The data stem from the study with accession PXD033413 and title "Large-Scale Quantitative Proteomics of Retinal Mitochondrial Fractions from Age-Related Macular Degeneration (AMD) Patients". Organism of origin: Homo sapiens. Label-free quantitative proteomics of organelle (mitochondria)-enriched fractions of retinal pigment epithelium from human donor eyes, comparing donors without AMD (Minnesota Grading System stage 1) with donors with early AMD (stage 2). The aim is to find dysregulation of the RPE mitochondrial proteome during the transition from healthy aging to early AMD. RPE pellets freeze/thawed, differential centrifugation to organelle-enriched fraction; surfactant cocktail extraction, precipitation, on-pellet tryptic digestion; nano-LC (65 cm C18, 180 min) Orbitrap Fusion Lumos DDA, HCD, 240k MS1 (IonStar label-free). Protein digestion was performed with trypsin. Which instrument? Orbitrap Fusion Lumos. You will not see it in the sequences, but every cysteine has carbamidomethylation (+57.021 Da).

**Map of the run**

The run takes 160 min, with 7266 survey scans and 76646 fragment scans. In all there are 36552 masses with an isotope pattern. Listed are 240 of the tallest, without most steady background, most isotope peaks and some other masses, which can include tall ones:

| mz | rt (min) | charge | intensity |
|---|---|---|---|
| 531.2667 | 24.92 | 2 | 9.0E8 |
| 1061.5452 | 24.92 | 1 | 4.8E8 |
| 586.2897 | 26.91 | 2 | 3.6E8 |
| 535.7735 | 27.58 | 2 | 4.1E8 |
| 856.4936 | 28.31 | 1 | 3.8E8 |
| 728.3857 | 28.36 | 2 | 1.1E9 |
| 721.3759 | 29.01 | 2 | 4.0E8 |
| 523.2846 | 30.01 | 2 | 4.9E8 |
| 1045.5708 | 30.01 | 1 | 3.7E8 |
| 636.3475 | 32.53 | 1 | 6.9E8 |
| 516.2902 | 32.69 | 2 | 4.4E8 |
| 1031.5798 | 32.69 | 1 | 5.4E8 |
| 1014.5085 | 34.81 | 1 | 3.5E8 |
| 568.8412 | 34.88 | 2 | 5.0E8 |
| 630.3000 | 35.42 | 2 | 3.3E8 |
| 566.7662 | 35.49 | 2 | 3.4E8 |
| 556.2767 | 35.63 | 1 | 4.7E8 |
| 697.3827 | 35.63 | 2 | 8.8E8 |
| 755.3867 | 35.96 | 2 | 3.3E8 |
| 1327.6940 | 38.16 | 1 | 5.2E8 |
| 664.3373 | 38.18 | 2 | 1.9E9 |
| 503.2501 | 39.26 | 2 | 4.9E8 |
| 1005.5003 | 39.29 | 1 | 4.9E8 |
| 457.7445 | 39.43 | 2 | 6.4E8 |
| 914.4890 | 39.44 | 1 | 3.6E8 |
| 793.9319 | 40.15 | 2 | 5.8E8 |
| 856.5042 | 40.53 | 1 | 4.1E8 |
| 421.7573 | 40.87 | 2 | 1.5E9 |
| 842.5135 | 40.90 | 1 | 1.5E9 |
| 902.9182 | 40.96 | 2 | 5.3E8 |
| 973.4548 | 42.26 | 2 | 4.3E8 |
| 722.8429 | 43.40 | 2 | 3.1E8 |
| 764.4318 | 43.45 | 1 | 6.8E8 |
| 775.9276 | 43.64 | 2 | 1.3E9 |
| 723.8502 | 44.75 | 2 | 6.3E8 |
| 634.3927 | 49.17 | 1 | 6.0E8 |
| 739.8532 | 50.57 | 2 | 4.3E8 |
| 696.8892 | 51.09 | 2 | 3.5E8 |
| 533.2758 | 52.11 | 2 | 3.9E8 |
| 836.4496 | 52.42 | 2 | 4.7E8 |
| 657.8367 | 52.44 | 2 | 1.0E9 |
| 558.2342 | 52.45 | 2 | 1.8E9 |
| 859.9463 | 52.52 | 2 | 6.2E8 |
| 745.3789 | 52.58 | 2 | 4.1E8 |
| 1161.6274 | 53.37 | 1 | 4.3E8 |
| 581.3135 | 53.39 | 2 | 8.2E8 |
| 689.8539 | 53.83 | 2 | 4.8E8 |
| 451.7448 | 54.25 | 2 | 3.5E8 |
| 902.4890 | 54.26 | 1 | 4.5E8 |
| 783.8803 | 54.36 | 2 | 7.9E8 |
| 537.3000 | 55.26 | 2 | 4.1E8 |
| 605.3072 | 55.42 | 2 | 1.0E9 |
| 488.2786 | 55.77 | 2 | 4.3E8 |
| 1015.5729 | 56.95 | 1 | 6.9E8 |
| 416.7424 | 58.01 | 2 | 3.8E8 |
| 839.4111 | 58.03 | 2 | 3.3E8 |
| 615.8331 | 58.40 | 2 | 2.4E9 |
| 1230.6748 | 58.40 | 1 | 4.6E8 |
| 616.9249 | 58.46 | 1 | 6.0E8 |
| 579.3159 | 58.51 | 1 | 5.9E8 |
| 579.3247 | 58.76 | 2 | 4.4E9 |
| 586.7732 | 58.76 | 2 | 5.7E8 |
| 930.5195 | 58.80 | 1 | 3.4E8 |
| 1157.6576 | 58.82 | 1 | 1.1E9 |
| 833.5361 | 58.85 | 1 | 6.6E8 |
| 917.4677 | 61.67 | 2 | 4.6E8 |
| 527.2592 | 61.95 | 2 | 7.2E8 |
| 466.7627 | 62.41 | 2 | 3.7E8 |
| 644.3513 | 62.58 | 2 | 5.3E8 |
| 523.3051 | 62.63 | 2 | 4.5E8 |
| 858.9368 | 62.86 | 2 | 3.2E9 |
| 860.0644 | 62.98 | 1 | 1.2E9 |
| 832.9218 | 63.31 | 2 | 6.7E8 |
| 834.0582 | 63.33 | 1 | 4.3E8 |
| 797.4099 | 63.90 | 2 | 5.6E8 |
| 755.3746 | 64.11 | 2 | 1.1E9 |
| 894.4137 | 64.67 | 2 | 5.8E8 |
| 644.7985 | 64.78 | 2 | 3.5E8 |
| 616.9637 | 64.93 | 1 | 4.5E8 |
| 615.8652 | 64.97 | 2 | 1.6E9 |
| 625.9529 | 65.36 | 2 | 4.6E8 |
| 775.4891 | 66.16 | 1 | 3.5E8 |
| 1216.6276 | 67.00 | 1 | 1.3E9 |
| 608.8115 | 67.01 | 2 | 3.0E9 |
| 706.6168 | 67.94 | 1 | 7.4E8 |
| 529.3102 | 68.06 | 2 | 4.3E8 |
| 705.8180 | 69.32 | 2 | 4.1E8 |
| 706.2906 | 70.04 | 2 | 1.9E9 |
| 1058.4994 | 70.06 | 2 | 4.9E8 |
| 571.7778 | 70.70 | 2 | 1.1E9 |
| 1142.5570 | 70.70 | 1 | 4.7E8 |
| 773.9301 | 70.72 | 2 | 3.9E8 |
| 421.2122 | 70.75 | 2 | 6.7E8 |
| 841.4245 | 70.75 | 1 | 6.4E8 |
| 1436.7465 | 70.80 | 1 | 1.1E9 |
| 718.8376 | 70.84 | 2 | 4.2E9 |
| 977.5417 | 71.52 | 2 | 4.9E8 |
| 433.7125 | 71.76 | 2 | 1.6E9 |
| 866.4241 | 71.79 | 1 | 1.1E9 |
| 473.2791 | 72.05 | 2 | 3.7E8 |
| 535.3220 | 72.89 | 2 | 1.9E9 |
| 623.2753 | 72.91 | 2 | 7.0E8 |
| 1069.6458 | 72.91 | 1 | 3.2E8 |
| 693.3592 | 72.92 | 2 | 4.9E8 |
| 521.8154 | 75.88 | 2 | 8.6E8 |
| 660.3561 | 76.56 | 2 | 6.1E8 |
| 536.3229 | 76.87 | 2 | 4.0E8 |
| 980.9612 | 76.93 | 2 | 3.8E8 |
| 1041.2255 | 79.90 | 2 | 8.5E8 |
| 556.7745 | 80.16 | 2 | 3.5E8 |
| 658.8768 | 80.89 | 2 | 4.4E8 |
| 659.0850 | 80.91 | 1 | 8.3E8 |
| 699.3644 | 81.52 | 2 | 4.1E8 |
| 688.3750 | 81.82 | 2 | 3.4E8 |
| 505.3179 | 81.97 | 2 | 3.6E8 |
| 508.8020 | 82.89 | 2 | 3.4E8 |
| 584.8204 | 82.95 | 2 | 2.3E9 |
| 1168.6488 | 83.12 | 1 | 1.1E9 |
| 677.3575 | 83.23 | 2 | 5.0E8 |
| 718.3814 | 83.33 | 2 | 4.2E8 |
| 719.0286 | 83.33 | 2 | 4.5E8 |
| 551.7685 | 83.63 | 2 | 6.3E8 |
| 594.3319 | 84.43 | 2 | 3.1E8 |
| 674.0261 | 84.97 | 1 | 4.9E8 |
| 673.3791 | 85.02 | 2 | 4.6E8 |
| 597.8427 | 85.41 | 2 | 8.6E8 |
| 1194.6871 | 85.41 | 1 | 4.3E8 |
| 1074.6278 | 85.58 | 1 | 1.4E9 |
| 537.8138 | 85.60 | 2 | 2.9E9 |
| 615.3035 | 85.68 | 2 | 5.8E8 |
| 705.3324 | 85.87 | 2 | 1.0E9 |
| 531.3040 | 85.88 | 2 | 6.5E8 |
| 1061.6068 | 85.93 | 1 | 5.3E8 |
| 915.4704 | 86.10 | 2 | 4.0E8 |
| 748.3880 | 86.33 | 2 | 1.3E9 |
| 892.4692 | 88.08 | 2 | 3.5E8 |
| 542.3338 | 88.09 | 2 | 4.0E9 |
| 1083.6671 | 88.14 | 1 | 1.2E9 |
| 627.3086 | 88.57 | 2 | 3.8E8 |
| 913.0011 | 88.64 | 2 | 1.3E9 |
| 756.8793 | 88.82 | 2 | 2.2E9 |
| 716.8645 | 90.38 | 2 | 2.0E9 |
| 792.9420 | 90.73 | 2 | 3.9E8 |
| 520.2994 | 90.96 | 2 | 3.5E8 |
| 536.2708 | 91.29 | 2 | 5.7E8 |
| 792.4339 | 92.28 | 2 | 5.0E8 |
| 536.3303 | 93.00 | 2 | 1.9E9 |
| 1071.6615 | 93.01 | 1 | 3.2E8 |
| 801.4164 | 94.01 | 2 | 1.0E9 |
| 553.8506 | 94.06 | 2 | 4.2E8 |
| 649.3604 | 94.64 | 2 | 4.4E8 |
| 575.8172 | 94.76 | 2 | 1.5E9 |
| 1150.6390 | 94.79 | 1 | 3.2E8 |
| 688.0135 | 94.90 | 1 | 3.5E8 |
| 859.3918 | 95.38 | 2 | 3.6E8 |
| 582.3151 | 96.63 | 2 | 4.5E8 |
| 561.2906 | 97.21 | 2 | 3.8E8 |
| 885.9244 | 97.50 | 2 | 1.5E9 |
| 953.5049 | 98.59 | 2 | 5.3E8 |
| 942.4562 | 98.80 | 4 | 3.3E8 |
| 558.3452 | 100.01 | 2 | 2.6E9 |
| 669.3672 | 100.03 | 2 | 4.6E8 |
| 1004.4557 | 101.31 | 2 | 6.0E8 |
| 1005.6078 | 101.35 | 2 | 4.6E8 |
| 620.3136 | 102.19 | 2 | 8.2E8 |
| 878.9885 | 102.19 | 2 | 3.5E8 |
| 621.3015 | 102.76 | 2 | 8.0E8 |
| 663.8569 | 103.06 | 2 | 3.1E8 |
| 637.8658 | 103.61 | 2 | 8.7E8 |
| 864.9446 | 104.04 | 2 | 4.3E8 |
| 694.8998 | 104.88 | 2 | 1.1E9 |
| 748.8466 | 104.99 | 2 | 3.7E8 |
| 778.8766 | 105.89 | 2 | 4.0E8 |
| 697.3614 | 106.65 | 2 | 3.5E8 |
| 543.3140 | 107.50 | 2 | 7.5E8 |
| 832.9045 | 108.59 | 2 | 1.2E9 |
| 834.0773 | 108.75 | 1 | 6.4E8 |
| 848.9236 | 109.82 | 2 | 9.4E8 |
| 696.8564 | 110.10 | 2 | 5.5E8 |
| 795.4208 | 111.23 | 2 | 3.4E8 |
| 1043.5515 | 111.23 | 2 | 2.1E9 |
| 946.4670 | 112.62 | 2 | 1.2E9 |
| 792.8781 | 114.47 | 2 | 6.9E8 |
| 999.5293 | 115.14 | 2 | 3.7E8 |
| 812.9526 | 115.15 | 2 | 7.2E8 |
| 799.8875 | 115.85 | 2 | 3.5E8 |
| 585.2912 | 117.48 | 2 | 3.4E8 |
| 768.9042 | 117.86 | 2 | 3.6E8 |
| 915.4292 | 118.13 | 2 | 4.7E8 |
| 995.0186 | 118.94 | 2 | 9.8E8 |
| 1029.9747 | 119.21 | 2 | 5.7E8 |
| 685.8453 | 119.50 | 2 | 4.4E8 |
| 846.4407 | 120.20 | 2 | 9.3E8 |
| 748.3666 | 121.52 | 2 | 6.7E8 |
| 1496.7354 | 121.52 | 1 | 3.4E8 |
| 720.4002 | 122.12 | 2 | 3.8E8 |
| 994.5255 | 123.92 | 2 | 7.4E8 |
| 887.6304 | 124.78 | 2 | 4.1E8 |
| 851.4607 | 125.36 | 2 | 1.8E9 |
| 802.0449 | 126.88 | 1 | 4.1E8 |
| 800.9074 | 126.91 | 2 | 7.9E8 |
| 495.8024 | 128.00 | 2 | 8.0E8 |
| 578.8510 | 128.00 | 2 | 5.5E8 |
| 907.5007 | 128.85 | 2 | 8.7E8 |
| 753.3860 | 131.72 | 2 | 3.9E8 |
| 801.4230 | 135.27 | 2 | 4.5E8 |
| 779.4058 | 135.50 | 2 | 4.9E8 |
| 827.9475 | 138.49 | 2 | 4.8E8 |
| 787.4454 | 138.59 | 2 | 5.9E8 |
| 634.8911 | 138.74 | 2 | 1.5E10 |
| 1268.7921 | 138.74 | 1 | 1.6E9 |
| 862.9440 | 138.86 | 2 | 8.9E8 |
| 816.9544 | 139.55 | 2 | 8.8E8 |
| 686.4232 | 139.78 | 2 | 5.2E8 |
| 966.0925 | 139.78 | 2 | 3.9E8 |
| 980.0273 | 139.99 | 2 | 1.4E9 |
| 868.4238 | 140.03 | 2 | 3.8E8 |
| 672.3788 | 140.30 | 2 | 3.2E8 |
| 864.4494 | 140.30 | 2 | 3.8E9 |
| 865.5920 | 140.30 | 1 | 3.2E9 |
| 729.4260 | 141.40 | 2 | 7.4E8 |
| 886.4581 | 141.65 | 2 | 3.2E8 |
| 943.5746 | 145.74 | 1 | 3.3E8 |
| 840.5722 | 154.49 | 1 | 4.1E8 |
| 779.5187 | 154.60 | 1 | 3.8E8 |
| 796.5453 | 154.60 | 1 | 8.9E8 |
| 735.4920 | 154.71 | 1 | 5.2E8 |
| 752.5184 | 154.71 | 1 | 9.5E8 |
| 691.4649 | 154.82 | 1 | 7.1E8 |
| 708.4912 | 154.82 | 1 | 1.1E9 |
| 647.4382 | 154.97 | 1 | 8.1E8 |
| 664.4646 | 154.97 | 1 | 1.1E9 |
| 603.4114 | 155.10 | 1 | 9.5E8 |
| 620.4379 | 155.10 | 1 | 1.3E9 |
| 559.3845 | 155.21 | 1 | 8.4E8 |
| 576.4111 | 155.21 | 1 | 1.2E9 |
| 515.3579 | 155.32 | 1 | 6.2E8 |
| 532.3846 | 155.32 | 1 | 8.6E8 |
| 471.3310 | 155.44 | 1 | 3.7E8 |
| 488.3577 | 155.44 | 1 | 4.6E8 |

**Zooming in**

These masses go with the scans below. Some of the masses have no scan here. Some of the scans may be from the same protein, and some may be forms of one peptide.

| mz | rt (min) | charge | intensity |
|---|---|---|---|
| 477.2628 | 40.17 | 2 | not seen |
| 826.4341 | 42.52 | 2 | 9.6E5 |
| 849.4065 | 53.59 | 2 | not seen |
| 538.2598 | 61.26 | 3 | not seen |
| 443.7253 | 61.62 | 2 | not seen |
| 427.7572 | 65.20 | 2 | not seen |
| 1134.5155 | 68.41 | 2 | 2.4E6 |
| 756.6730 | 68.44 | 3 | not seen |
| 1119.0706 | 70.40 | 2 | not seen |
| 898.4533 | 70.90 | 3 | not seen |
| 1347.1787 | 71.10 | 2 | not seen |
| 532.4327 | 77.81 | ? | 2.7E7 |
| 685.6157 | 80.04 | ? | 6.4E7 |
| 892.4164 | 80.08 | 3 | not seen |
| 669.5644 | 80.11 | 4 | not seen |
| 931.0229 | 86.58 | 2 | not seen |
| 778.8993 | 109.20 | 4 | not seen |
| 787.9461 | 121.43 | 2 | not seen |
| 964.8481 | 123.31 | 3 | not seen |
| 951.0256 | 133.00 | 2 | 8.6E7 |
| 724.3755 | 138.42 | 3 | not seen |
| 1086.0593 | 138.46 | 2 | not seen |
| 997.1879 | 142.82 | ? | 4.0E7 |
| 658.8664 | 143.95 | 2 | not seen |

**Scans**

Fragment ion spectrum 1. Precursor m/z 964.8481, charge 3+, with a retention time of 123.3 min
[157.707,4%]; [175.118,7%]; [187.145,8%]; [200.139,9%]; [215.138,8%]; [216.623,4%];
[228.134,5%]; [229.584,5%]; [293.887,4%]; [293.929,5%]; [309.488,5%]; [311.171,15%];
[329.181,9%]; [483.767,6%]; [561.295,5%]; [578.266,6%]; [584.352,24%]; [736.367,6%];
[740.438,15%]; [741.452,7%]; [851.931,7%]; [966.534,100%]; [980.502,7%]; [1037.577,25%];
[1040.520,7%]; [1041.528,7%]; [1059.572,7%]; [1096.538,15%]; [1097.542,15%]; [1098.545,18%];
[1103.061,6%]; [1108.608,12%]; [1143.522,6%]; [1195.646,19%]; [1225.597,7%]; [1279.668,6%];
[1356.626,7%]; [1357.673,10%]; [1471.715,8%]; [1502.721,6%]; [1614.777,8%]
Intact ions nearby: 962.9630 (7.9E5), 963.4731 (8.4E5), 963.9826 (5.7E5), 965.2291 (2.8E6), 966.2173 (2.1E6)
First choice: NLTYFGVVHGPSAQLLSAAPEGVPLAQR (0.90)
Annotation: 175.118 is y1 | 187.145 is int. LT-28 | 200.139 is a2 | 215.138 is int. LT | 228.134 is b2 | 311.171 is b3-18 | 329.181 is b3 | 483.767 is y9^2+ | 584.352 is y5 | 736.367 is b14^2+ | 740.438 is y7 | 966.534 is y9 | 1037.577 is y10 | 1108.608 is y11 | 1195.646 is y12 | 1471.715 is b14

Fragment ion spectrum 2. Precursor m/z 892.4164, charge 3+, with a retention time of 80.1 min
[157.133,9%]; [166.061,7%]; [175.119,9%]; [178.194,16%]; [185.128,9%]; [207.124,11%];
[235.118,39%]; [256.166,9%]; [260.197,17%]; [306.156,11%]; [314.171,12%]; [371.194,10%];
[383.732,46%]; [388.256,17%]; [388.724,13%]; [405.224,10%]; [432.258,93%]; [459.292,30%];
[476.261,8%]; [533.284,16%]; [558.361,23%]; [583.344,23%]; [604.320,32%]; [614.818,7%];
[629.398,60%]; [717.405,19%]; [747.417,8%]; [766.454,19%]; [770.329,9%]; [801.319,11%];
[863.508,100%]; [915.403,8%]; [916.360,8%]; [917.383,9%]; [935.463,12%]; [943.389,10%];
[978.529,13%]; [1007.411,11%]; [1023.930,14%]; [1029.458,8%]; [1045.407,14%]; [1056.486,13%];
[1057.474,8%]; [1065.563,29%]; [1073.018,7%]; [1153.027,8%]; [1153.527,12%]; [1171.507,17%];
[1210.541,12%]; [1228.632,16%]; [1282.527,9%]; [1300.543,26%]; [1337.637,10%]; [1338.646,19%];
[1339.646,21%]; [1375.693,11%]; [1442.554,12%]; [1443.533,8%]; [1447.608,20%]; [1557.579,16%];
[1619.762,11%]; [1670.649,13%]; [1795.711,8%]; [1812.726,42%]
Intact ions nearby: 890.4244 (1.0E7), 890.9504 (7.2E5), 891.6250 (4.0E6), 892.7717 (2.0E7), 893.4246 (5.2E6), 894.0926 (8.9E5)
First choice: AALDCSTSHLDEFYSDPHAVAGALK (0.99)
Annotation: 157.133 is int. AL-28 | 185.128 is int. AL | 207.124 is int. PH-28 | 235.118 is int. PH | 256.166 is b3 | 260.197 is y2 | 306.156 is int. PHA | 371.194 is b4 | 383.732 is y8^2+ | 388.256 is y4 | 405.224 is int. PHAV | 432.258 is y9^2+ | 459.292 is y5 | 476.261 is int. PHAVA | 533.284 is y11^2+ | 558.361 is y6 | 614.818 is y12^2+ | 629.398 is y7 | 766.454 is y8 | 863.508 is y9 | 915.403 is a9 | 935.463 is y17^2+ | 943.389 is b9 | 978.529 is y10 | 1023.930 is b18^2+ | 1056.486 is b10 | 1065.563 is y11 | 1073.018 is y20^2+ | 1153.027 is y21^2+ | 1153.527 is y21^2+ isotope | 1171.507 is b11 | 1210.541 is y22^2+ | 1228.632 is y12 | 1282.527 is b12-18 | 1300.543 is b12 | 1375.693 is y13 | 1447.608 is b13 | 1619.762 is y15 | 1812.726 is b16

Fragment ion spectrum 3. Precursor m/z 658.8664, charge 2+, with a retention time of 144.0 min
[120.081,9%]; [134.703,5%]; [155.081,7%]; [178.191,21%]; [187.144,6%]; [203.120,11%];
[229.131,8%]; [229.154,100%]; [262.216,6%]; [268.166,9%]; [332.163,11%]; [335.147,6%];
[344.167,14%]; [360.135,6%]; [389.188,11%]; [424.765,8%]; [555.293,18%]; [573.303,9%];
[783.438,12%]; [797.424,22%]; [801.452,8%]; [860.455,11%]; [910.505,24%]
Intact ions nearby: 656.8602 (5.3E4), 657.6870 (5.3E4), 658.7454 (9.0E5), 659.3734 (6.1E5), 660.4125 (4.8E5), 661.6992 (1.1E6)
First choice: VMTIAPGLFGTPL (0.85)
Annotation: 120.081 is imm(F) | 155.081 is int. PG | 203.120 is a2 | 229.154 is y2 | 268.166 is int. PGL | 332.163 is b3 | 573.303 is int. PGLFGT | 783.438 is b8 | 801.452 is y8

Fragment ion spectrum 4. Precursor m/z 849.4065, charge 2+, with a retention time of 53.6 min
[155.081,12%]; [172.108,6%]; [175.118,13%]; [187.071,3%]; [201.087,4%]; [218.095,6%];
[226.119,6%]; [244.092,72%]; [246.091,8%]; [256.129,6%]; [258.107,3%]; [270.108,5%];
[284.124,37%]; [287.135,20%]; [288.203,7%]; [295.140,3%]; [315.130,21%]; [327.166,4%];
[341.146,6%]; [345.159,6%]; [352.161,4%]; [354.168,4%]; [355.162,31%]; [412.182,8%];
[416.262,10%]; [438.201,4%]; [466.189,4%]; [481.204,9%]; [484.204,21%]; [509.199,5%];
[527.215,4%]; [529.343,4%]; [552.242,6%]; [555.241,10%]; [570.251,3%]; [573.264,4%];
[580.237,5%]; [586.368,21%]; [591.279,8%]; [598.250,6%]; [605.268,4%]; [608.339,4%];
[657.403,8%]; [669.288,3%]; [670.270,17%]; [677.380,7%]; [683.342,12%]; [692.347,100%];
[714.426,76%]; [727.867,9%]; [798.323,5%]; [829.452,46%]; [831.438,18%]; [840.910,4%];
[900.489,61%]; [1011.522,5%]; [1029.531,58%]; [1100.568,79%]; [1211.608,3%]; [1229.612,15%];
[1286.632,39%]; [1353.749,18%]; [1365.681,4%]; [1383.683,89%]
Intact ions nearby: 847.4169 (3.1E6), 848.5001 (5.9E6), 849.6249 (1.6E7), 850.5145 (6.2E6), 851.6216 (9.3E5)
First choice: AGDAPGEAEADGAGLQLR (0.99)
Annotation: 155.081 is int. PG | 175.118 is y1 | 187.071 is int. DA | 201.087 is int. EA | 226.119 is int. APG | 244.092 is b3 | 258.107 is int. GEA | 284.124 is int. DAP | 287.135 is a4 | 288.203 is y2 | 315.130 is b4 | 341.146 is int. GDAP | 355.162 is int. APGE | 412.182 is b5 | 416.262 is y3 | 484.204 is int. PGEAE | 529.343 is y4 | 555.241 is int. PGEAEA | 570.251 is a7 | 580.237 is b7-18 | 586.368 is y5 | 598.250 is b7 | 657.403 is y6 | 669.288 is b8 | 683.342 is y14-18^2+ | 692.347 is y14^2+ | 714.426 is y7 | 727.867 is y15^2+ | 798.323 is b9 | 829.452 is y8 | 900.489 is y9 | 1011.522 is y10-18 | 1029.531 is y10 | 1100.568 is y11 | 1211.608 is y12-18 | 1229.612 is y12 | 1286.632 is y13 | 1365.681 is y14-18 | 1383.683 is y14

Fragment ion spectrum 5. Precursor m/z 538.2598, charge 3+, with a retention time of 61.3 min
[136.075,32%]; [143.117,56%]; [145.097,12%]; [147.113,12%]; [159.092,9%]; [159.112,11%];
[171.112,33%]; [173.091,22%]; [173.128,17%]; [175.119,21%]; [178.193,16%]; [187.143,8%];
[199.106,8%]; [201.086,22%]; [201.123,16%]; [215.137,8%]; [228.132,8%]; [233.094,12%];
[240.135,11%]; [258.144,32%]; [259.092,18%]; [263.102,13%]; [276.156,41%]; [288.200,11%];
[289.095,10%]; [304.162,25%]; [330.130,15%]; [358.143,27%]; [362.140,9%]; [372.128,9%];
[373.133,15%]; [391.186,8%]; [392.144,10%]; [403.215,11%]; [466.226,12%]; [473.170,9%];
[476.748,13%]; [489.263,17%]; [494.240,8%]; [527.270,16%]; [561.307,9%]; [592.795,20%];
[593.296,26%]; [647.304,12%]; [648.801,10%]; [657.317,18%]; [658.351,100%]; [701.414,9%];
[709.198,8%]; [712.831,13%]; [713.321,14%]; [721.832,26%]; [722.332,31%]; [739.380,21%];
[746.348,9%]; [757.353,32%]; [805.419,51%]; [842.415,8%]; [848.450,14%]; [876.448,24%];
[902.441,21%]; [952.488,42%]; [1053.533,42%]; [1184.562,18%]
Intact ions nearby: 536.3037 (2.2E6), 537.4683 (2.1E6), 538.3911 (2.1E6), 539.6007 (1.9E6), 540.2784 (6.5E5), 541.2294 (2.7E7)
First choice: VAEEMTFFPKEER (0.99)
Annotation: 143.117 is a2 | 171.112 is b2 | 173.091 is int. AE-28 | 175.119 is y1 | 201.086 is int. AE | 233.094 is int. MT | 240.135 is int. KE-18 | 258.144 is int. KE | 259.092 is int. EE | 304.162 is y2 | 330.130 is int. AEE | 362.140 is int. EMT | 403.215 is y6^2+ | 476.748 is y7^2+ | 527.270 is y8^2+ | 561.307 is y4 | 592.795 is y9^2+ | 593.296 is y9^2+ isotope | 648.801 is y10-17^2+ | 657.317 is y10^2+ | 658.351 is y5 | 712.831 is y11-18^2+ | 713.321 is y11-17^2+ | 721.832 is y11^2+ | 722.332 is y11^2+ isotope | 757.353 is y12^2+ | 805.419 is y6 | 952.488 is y7 | 1053.533 is y8 | 1184.562 is y9

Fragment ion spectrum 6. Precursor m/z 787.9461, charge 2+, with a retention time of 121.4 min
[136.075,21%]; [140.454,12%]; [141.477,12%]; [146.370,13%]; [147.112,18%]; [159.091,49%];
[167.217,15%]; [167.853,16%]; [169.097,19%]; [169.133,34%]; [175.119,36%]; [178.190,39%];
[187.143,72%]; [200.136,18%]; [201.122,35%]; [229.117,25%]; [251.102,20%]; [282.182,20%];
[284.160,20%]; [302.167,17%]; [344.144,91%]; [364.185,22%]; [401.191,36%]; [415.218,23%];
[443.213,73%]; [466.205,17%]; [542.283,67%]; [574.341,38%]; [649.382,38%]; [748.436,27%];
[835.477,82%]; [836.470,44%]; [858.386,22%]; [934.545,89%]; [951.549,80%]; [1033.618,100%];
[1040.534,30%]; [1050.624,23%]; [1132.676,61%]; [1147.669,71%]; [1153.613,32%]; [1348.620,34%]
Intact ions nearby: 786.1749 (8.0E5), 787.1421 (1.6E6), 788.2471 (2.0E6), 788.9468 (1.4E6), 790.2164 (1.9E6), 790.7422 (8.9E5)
First choice: DLDVVVVSVAGAFRK (0.99)
Annotation: 147.112 is y1 | 201.122 is a2 | 229.117 is b2 | 344.144 is b3 | 415.218 is a4 | 443.213 is b4 | 542.283 is b5 | 649.382 is y6 | 748.436 is y7 | 835.477 is y8 | 934.545 is y9 | 1033.618 is y10 | 1132.676 is y11

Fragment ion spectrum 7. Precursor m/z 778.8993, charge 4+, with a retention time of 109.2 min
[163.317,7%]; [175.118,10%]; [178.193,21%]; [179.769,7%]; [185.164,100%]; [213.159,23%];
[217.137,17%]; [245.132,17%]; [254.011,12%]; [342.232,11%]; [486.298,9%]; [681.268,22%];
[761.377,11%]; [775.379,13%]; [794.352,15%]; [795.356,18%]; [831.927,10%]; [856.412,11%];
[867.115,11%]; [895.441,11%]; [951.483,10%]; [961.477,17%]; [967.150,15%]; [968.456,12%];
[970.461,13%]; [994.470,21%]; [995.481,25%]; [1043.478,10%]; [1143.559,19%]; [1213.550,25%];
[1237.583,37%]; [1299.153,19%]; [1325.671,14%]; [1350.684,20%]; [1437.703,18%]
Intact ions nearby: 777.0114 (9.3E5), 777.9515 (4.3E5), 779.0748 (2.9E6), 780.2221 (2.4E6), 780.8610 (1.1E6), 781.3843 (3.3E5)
First choice: VLGGTSPTLSHSSSLLHSLGSVTVLCCVDK isolated at M+1 (0.90)
Annotation: 185.164 is a2 | 213.159 is b2 | 681.268 is y5 | 794.352 is y6 | 795.356 is y6 isotope | 895.441 is y25^3+ | 967.150 is y28^3+ | 994.470 is y8 | 995.481 is y8 isotope | 1143.559 is y21^2+ | 1237.583 is y11 | 1299.153 is y24^2+ | 1350.684 is y12 | 1437.703 is y13

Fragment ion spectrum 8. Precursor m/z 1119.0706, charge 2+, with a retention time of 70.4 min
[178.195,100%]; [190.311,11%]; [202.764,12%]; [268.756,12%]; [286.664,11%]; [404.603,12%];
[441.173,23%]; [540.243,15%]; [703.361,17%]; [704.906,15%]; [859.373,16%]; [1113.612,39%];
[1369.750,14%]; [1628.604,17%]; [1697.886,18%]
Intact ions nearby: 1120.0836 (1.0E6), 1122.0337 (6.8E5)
First choice: SSHEVSLQAGQPVTILEAQDK (0.90)
Annotation: 441.173 is b4 | 540.243 is b5 | 703.361 is y6 | 1113.612 is y10 | 1369.750 is y13 | 1697.886 is y16

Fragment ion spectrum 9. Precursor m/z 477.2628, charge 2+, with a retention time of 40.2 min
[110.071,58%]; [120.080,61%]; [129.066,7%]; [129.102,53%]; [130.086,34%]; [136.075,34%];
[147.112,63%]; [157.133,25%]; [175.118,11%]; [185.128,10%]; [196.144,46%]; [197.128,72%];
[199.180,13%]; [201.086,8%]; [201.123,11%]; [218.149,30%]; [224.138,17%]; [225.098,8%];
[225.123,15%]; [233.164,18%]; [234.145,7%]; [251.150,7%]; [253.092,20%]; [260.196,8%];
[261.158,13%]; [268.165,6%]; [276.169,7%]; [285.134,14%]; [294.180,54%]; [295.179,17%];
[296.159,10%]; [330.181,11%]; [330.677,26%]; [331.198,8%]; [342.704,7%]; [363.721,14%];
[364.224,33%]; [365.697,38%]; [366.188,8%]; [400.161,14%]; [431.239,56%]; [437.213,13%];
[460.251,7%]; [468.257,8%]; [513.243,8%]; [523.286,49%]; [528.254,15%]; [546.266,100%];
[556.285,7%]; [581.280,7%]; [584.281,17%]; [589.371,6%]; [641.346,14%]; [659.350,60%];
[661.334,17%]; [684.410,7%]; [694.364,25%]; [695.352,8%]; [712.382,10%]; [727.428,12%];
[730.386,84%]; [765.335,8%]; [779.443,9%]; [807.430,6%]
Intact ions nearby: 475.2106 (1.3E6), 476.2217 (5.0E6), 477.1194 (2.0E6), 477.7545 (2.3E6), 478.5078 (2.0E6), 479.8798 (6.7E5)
First choice: unidentified

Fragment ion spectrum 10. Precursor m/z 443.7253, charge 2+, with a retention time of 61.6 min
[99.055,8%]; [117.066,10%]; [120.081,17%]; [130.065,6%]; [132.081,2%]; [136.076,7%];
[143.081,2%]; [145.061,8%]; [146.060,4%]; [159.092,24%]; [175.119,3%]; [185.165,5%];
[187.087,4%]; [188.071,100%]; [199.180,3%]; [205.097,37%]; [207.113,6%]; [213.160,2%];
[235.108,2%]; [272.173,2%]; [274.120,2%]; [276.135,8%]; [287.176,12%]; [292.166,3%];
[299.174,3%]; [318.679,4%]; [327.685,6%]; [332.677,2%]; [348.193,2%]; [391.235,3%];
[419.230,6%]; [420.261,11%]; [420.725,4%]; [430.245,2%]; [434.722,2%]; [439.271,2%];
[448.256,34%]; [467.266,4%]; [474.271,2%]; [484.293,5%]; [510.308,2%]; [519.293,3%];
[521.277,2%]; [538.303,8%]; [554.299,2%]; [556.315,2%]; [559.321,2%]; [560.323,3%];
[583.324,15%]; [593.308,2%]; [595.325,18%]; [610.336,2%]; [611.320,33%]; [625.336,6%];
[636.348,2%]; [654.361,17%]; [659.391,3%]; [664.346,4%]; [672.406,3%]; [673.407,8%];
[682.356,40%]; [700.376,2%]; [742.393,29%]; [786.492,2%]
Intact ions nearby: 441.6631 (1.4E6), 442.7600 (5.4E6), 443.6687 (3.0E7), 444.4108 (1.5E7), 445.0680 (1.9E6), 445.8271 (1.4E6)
First choice: GFAYGFPK (0.95)
Annotation: 120.081 is imm(F) | 136.076 is imm(Y) | 187.087 is b2-18 | 205.097 is b2 | 276.135 is b3 | 391.235 is y3 | 430.245 is y4-18 | 434.722 is prec-18^2+ | 448.256 is y4 | 611.320 is y5 | 682.356 is y6

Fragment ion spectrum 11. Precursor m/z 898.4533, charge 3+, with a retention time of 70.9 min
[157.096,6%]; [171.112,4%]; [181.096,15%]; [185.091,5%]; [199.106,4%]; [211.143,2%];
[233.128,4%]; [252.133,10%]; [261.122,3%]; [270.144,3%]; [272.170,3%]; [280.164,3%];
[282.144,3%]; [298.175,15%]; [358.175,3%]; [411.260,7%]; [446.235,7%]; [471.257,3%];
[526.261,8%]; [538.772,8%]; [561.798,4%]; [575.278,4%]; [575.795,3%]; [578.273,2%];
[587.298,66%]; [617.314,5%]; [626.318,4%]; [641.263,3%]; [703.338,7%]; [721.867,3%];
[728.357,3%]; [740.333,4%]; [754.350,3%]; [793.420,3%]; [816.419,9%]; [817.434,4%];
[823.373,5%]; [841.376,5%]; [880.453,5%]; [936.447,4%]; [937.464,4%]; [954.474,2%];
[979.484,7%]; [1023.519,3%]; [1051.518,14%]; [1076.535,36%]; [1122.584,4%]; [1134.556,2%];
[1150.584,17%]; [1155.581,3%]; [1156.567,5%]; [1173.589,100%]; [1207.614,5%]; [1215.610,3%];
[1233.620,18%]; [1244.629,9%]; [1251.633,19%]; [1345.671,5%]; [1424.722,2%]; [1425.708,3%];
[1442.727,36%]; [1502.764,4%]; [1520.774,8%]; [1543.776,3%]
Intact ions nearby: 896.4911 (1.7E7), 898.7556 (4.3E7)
First choice: SPLLSASHSGNVTPTAPPYLQESSPR (0.99)
Annotation: 157.096 is a2 | 171.112 is int. TP-28 | 181.096 is int. TP-18 | 185.091 is b2 | 199.106 is int. TP | 211.143 is int. PL | 233.128 is int. PY-28 | 252.133 is int. PTA-18 | 261.122 is int. PY | 270.144 is int. PTA | 272.170 is y2 | 280.164 is b3-18 | 298.175 is b3 | 358.175 is int. PPY | 411.260 is b4 | 446.235 is y4 | 471.257 is int. PPYL | 526.261 is b11^2+ | 538.772 is y9^2+ | 575.278 is y5 | 575.795 is b12^2+ | 587.298 is y10^2+ | 617.314 is b13-18^2+ | 626.318 is b13^2+ | 703.338 is y6 | 721.867 is y13^2+ | 728.357 is int. PPYLQE | 793.420 is b8 | 816.419 is y7 | 880.453 is b9 | 979.484 is y8 | 1023.519 is a11 | 1051.518 is b11 | 1076.535 is y9 | 1122.584 is a12 | 1150.584 is b12 | 1155.581 is y10-18 | 1156.567 is y10-17 | 1173.589 is y10 | 1233.620 is b13-18 | 1244.629 is y11 | 1251.633 is b13 | 1345.671 is y12 | 1424.722 is y13-18 | 1425.708 is y13-17 | 1442.727 is y13 | 1502.764 is b16-18 | 1520.774 is b16 | 1543.776 is y14

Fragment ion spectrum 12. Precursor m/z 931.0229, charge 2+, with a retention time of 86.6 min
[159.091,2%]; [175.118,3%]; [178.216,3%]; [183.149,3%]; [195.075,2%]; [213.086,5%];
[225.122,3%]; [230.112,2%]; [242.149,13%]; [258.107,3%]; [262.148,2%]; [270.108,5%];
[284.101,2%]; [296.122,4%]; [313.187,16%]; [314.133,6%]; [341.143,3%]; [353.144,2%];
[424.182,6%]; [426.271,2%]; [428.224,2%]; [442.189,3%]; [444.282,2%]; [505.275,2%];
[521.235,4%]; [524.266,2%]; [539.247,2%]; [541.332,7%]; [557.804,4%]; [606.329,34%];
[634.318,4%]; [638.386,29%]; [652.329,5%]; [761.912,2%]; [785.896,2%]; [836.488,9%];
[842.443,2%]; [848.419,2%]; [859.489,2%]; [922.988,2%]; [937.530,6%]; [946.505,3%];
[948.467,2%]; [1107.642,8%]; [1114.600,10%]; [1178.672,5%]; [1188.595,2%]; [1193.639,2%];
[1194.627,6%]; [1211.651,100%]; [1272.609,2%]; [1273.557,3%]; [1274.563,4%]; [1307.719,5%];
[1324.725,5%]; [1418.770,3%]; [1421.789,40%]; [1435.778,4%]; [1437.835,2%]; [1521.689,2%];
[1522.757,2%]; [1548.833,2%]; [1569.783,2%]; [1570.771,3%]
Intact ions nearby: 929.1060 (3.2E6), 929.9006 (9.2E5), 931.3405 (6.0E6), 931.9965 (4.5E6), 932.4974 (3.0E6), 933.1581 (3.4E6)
First choice: LQALQEAGLTPTPPPSLK (0.99)
Annotation: 225.122 is b2-17 | 242.149 is b2 | 258.107 is int. EAG | 313.187 is b3 | 426.271 is b4 | 444.282 is y4 | 541.332 is y5 | 638.386 is y6 | 836.488 is y8 | 937.530 is y9 | 1107.642 is y11 | 1178.672 is y12 | 1307.719 is y13 | 1435.778 is y14

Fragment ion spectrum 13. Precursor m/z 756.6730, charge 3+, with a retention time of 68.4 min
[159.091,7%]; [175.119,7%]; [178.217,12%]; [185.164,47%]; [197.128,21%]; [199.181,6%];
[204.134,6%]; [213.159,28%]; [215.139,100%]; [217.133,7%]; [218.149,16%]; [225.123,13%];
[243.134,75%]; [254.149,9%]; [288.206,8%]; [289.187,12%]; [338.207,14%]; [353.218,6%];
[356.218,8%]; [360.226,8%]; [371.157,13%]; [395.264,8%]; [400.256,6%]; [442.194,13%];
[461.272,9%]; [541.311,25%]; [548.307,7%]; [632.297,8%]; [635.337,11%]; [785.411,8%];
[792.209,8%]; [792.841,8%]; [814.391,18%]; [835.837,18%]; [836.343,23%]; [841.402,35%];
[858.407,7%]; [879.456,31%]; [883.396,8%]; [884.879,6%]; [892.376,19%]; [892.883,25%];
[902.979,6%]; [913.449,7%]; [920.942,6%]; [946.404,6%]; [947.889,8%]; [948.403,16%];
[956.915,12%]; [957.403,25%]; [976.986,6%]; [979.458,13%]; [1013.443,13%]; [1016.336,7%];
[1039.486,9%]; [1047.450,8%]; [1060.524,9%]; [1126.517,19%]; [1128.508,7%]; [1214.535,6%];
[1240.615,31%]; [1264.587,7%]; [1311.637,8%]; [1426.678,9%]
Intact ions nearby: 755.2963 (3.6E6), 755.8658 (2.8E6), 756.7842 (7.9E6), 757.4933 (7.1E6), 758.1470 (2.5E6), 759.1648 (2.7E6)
First choice: ELLELSCCHSCPFSSTAAAK (0.99)
Annotation: 215.139 is a2 | 218.149 is y2 | 225.123 is b2-18 | 243.134 is b2 | 289.187 is y3 | 338.207 is b3-18 | 356.218 is b3 | 360.226 is y4 | 461.272 is y5 | 548.307 is y6 | 632.297 is y12^2+ | 635.337 is y7 | 835.837 is y15^2+ | 836.343 is y15^2+ isotope | 879.456 is y9 | 892.376 is y16^2+ | 892.883 is y16^2+ isotope | 947.889 is y17-18^2+ | 1013.443 is y18^2+ | 1039.486 is y10 | 1126.517 is y11

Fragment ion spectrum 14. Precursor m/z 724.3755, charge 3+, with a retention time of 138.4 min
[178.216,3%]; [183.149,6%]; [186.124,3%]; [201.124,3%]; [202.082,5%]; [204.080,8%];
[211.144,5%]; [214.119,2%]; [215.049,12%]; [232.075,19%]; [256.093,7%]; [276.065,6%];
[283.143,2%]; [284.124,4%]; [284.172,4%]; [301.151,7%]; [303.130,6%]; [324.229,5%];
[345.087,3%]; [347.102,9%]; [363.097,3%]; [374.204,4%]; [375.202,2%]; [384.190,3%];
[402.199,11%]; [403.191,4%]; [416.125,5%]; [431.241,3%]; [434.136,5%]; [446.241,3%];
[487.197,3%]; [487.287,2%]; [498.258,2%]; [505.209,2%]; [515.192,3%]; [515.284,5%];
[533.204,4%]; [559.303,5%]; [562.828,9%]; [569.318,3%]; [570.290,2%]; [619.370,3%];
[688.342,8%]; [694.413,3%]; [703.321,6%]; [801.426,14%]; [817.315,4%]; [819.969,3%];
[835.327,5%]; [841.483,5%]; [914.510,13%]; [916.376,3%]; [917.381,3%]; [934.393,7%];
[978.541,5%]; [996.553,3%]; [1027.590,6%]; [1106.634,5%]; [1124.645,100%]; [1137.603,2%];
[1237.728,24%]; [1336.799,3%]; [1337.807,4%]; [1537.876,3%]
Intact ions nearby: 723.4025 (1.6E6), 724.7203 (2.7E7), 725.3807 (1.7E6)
First choice: ACDSVTSNVLPLLLEQFHK (0.99)
Annotation: 183.149 is int. LP-28 | 186.124 is int. NV-28 | 201.124 is int. VT | 202.082 is int. SN | 204.080 is a2 | 211.144 is int. LP | 214.119 is int. NV | 232.075 is b2 | 276.065 is int. CD | 284.172 is y2 | 301.151 is int. SNV | 303.130 is int. TSN | 324.229 is int. LPL | 345.087 is int. CDS-18 | 347.102 is b3 | 363.097 is int. CDS | 402.199 is int. VTSN | 416.125 is b4-18 | 431.241 is y3 | 434.136 is b4 | 505.209 is a5 | 515.192 is b5-18 | 533.204 is b5 | 559.303 is y4 | 562.828 is y9^2+ | 619.370 is y10^2+ | 688.342 is y5 | 694.413 is int. PLLLEQ | 801.426 is y6 | 817.315 is b8-18 | 819.969 is y14^2+ | 835.327 is b8 | 914.510 is y7 | 916.376 is b9-18 | 917.381 is b9-18 isotope | 934.393 is b9 | 1027.590 is y8 | 1106.634 is y9-18 | 1124.645 is y9 | 1237.728 is y10 | 1336.799 is y11 | 1337.807 is y11 isotope | 1537.876 is y13

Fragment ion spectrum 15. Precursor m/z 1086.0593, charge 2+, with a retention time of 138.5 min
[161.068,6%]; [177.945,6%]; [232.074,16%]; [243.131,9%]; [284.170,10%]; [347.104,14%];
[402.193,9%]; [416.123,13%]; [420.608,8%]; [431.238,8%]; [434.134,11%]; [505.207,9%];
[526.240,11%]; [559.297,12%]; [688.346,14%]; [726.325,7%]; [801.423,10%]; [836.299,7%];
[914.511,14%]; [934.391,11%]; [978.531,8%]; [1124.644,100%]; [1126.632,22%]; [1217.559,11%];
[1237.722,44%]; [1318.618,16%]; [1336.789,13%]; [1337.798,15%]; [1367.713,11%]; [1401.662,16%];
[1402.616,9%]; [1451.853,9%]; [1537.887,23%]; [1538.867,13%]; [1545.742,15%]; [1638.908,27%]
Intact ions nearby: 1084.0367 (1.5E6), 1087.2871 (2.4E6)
Same neutral mass as scan 14, at another charge and at about the same time. The peaks in common include that scan's y4, y5, y6, y7, y9, y10, y11 and y13.
First choice: ACDSVTSNVLPLLLEQFHK (0.99)
Annotation: 232.074 is b2 | 243.131 is int. LE | 284.170 is y2 | 347.104 is b3 | 416.123 is b4-18 | 431.238 is y3 | 434.134 is b4 | 559.297 is y4 | 688.346 is y5 | 801.423 is y6 | 914.511 is y7 | 934.391 is b9 | 1124.644 is y9 | 1237.722 is y10 | 1336.789 is y11 | 1337.798 is y11 isotope | 1537.887 is y13 | 1638.908 is y14

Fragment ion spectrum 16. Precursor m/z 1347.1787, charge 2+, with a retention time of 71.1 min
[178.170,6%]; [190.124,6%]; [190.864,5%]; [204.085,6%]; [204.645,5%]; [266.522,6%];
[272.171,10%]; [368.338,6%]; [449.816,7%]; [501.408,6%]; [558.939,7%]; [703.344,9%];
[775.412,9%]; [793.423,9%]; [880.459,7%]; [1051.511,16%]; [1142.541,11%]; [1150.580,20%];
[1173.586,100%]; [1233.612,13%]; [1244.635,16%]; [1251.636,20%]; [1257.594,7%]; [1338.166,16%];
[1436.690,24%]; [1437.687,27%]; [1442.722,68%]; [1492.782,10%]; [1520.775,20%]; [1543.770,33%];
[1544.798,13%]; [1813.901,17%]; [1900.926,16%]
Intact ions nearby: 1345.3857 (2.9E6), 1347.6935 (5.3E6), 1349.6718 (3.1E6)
The same neutral mass as scan 11, in a different charge state and at about the same time. Shared peaks include scan 11's b13, b16, y2, y6, y10, y11, y13 and y14.
First choice: SPLLSASHSGNVTPTAPPYLQESSPR (0.90)
Annotation: 272.171 is y2 | 703.344 is y6 | 775.412 is b8-18 | 793.423 is b8 | 880.459 is b9 | 1051.511 is b11 | 1150.580 is b12 | 1173.586 is y10 | 1233.612 is b13-18 | 1244.635 is y11 | 1251.636 is b13 | 1338.166 is prec-18^2+ | 1442.722 is y13 | 1520.775 is b16 | 1543.770 is y14 | 1813.901 is y17 | 1900.926 is y18

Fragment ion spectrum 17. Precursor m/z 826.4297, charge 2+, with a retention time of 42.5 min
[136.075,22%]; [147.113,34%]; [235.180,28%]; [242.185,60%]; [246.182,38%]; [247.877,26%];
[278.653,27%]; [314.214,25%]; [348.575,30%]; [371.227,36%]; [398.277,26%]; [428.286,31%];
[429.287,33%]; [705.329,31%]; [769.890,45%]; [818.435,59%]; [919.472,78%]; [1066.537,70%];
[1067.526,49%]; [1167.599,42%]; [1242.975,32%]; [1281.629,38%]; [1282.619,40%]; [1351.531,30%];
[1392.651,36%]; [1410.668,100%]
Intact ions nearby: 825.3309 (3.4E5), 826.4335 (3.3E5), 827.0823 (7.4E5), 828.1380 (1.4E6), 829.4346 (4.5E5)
First choice: LKENTFTIENESVK (0.99)
Annotation: 147.113 is y1 | 242.185 is b2 | 246.182 is y2 | 371.227 is b3 | 705.329 is y6 | 769.890 is y13^2+ | 818.435 is y7 | 919.472 is y8 | 1066.537 is y9 | 1167.599 is y10 | 1281.629 is y11 | 1392.651 is y12-18 | 1410.668 is y12

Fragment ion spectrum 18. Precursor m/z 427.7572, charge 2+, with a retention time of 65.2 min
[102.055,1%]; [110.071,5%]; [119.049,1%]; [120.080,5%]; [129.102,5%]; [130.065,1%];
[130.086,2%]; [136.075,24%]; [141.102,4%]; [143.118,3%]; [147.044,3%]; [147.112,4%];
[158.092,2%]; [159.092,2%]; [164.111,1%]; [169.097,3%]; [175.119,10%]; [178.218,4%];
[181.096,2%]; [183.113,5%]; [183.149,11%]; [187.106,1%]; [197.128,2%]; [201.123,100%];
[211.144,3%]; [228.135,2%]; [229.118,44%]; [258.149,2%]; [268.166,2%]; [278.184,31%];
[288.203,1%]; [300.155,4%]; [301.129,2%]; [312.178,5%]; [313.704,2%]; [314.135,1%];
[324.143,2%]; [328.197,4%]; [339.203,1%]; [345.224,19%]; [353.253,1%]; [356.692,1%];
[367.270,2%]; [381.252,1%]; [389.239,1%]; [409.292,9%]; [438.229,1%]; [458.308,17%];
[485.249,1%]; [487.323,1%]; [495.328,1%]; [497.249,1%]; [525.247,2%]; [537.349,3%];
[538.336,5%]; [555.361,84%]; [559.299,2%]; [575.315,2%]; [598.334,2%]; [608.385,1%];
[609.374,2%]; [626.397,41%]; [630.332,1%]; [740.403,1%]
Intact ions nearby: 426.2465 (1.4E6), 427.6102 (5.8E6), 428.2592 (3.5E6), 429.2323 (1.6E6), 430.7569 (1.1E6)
First choice: DLAPIGIR (0.99)
Annotation: 141.102 is int. AP-28 | 158.092 is y1-17 | 169.097 is int. AP | 175.119 is y1 | 183.149 is int. PI-28 | 201.123 is a2 | 211.144 is int. PI | 229.118 is b2 | 268.166 is int. PIG | 278.184 is y5^2+ | 288.203 is y2 | 300.155 is b3 | 313.704 is y6^2+ | 328.197 is y3-17 | 339.203 is int. APIG | 345.224 is y3 | 381.252 is int. PIGI | 458.308 is y4 | 538.336 is y5-17 | 555.361 is y5 | 609.374 is y6-17 | 626.397 is y6

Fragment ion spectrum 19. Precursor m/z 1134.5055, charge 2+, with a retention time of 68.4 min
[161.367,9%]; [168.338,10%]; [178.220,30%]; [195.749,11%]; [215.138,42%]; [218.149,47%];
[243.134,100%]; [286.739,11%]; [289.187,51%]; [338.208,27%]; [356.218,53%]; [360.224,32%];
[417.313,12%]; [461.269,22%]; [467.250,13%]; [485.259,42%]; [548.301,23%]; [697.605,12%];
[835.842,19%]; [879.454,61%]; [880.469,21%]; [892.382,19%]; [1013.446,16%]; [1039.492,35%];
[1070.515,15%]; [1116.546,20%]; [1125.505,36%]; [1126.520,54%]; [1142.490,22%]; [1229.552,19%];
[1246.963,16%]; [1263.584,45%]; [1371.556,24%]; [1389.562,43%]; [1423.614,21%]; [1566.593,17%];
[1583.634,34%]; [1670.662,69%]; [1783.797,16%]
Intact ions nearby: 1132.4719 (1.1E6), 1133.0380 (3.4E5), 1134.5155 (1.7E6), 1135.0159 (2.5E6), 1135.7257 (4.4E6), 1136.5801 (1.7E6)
Same neutral mass as scan 13, at another charge and at about the same time. The peaks in common include that scan's y5, y6, y9, y10, y11, y15^2+, y16^2+ and y18^2+.
First choice: ELLELSCCHSCPFSSTAAAK (0.99)
Annotation: 215.138 is a2 | 218.149 is y2 | 243.134 is b2 | 289.187 is y3 | 338.208 is b3-18 | 356.218 is b3 | 360.224 is y4 | 461.269 is y5 | 467.250 is b4-18 | 485.259 is b4 | 548.301 is y6 | 835.842 is y15^2+ | 879.454 is y9 | 892.382 is y16^2+ | 1013.446 is y18^2+ | 1039.492 is y10 | 1125.505 is prec-18^2+ | 1126.520 is y11 | 1142.490 is b9 | 1263.584 is y12 | 1371.556 is b11-18 | 1389.562 is b11 | 1423.614 is y13 | 1566.593 is y14-17 | 1583.634 is y14 | 1670.662 is y15

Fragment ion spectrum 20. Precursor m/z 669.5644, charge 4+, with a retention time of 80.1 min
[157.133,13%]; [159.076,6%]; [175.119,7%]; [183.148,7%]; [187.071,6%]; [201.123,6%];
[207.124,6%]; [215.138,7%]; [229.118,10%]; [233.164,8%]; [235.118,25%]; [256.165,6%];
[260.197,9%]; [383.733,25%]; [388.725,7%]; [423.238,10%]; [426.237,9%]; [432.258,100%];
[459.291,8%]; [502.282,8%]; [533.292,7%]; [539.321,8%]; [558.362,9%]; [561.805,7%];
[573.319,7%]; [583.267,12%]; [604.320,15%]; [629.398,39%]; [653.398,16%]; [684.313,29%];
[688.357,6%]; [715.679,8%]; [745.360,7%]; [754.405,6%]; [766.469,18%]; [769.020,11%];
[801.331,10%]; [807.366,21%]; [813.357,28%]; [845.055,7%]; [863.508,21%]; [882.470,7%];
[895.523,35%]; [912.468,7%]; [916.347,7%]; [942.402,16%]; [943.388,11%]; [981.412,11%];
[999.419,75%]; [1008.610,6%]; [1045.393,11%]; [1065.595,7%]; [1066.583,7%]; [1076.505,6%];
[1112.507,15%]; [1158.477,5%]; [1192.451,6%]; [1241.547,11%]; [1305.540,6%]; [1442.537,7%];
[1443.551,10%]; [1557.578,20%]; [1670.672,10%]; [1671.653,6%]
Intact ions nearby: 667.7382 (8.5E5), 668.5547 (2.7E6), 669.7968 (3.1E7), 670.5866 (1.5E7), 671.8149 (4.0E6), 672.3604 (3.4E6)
Same neutral mass as scan 2, at another charge and at about the same time. The peaks in common include scan 2's y2, y5, y6, y7, y8^2+, y9, y9^2+ and y11^2+.
First choice: AALDCSTSHLDEFYSDPHAVAGALK (0.99)
Annotation: 256.165 is b3 | 260.197 is y2 | 383.733 is y8^2+ | 432.258 is y9^2+ | 459.291 is y5 | 533.292 is y11^2+ | 558.362 is y6 | 629.398 is y7 | 688.357 is y13^2+ | 715.679 is y20^3+ | 769.020 is y21^3+ | 807.366 is y22^3+ | 845.055 is y23^3+ | 863.508 is y9 | 943.388 is b9

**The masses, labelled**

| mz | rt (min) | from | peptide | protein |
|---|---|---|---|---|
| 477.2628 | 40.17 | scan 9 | unknown | - |
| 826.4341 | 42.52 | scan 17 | LKENTFTIENESVK | ELP2 |
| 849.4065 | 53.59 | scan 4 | AGDAPGEAEADGAGLQLR | SLC16A8 |
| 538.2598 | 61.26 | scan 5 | VAEEMTFFPKEER | TOR1A |
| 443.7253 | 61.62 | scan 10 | GFAYGFPK | SLC16A8 |
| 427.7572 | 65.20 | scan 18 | DLAPIGIR | HSD17B10 |
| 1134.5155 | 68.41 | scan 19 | ELLELSCCHSCPFSSTAAAK | MMS19 |
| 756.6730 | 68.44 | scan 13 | ELLELSCCHSCPFSSTAAAK | MMS19 |
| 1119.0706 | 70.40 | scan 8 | SSHEVSLQAGQPVTILEAQDK | ARHGEF37 |
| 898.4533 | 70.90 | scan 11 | SPLLSASHSGNVTPTAPPYLQESSPR | PIP4P2 |
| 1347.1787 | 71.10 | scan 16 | SPLLSASHSGNVTPTAPPYLQESSPR | PIP4P2 |
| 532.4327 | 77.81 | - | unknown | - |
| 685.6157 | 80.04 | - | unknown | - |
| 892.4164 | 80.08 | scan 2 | AALDCSTSHLDEFYSDPHAVAGALK | ARHGAP17 |
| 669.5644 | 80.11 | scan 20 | AALDCSTSHLDEFYSDPHAVAGALK | ARHGAP17 |
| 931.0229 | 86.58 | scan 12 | LQALQEAGLTPTPPPSLK | SNX21 |
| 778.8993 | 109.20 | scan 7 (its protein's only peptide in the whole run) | VLGGTSPTLSHSSSLLHSLGSVTVLCCVDK isolated at M+1 | TMEM94 (rests on one peptide) |
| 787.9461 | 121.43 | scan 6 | DLDVVVVSVAGAFRK | ATL3 |
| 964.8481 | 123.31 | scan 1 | NLTYFGVVHGPSAQLLSAAPEGVPLAQR | WDR54 |
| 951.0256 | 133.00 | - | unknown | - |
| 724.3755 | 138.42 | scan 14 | ACDSVTSNVLPLLLEQFHK | MMS19 |
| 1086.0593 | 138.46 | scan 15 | ACDSVTSNVLPLLLEQFHK | MMS19 |
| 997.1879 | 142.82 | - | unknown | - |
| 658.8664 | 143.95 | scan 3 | VMTIAPGLFGTPL | HSD17B10 |

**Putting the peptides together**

- Scans 3 and 18: 2 peptides of 3-hydroxyacyl-CoA dehydrogenase type-2 (HSD17B10, Q99714). These scans cover residues 185-205 of its 261 residues.
- Scans 4 and 10: 2 peptides of Monocarboxylate transporter 3 (SLC16A8, O95907). These scans cover residues 30-37 and 213-230 of its 504 residues.
- Scans 13, 14, 15 and 19: 2 peptides of MMS19 nucleotide excision repair protein homolog (MMS19, Q96T76). These scans cover residues 385-403 and 740-759 of its 1030 residues.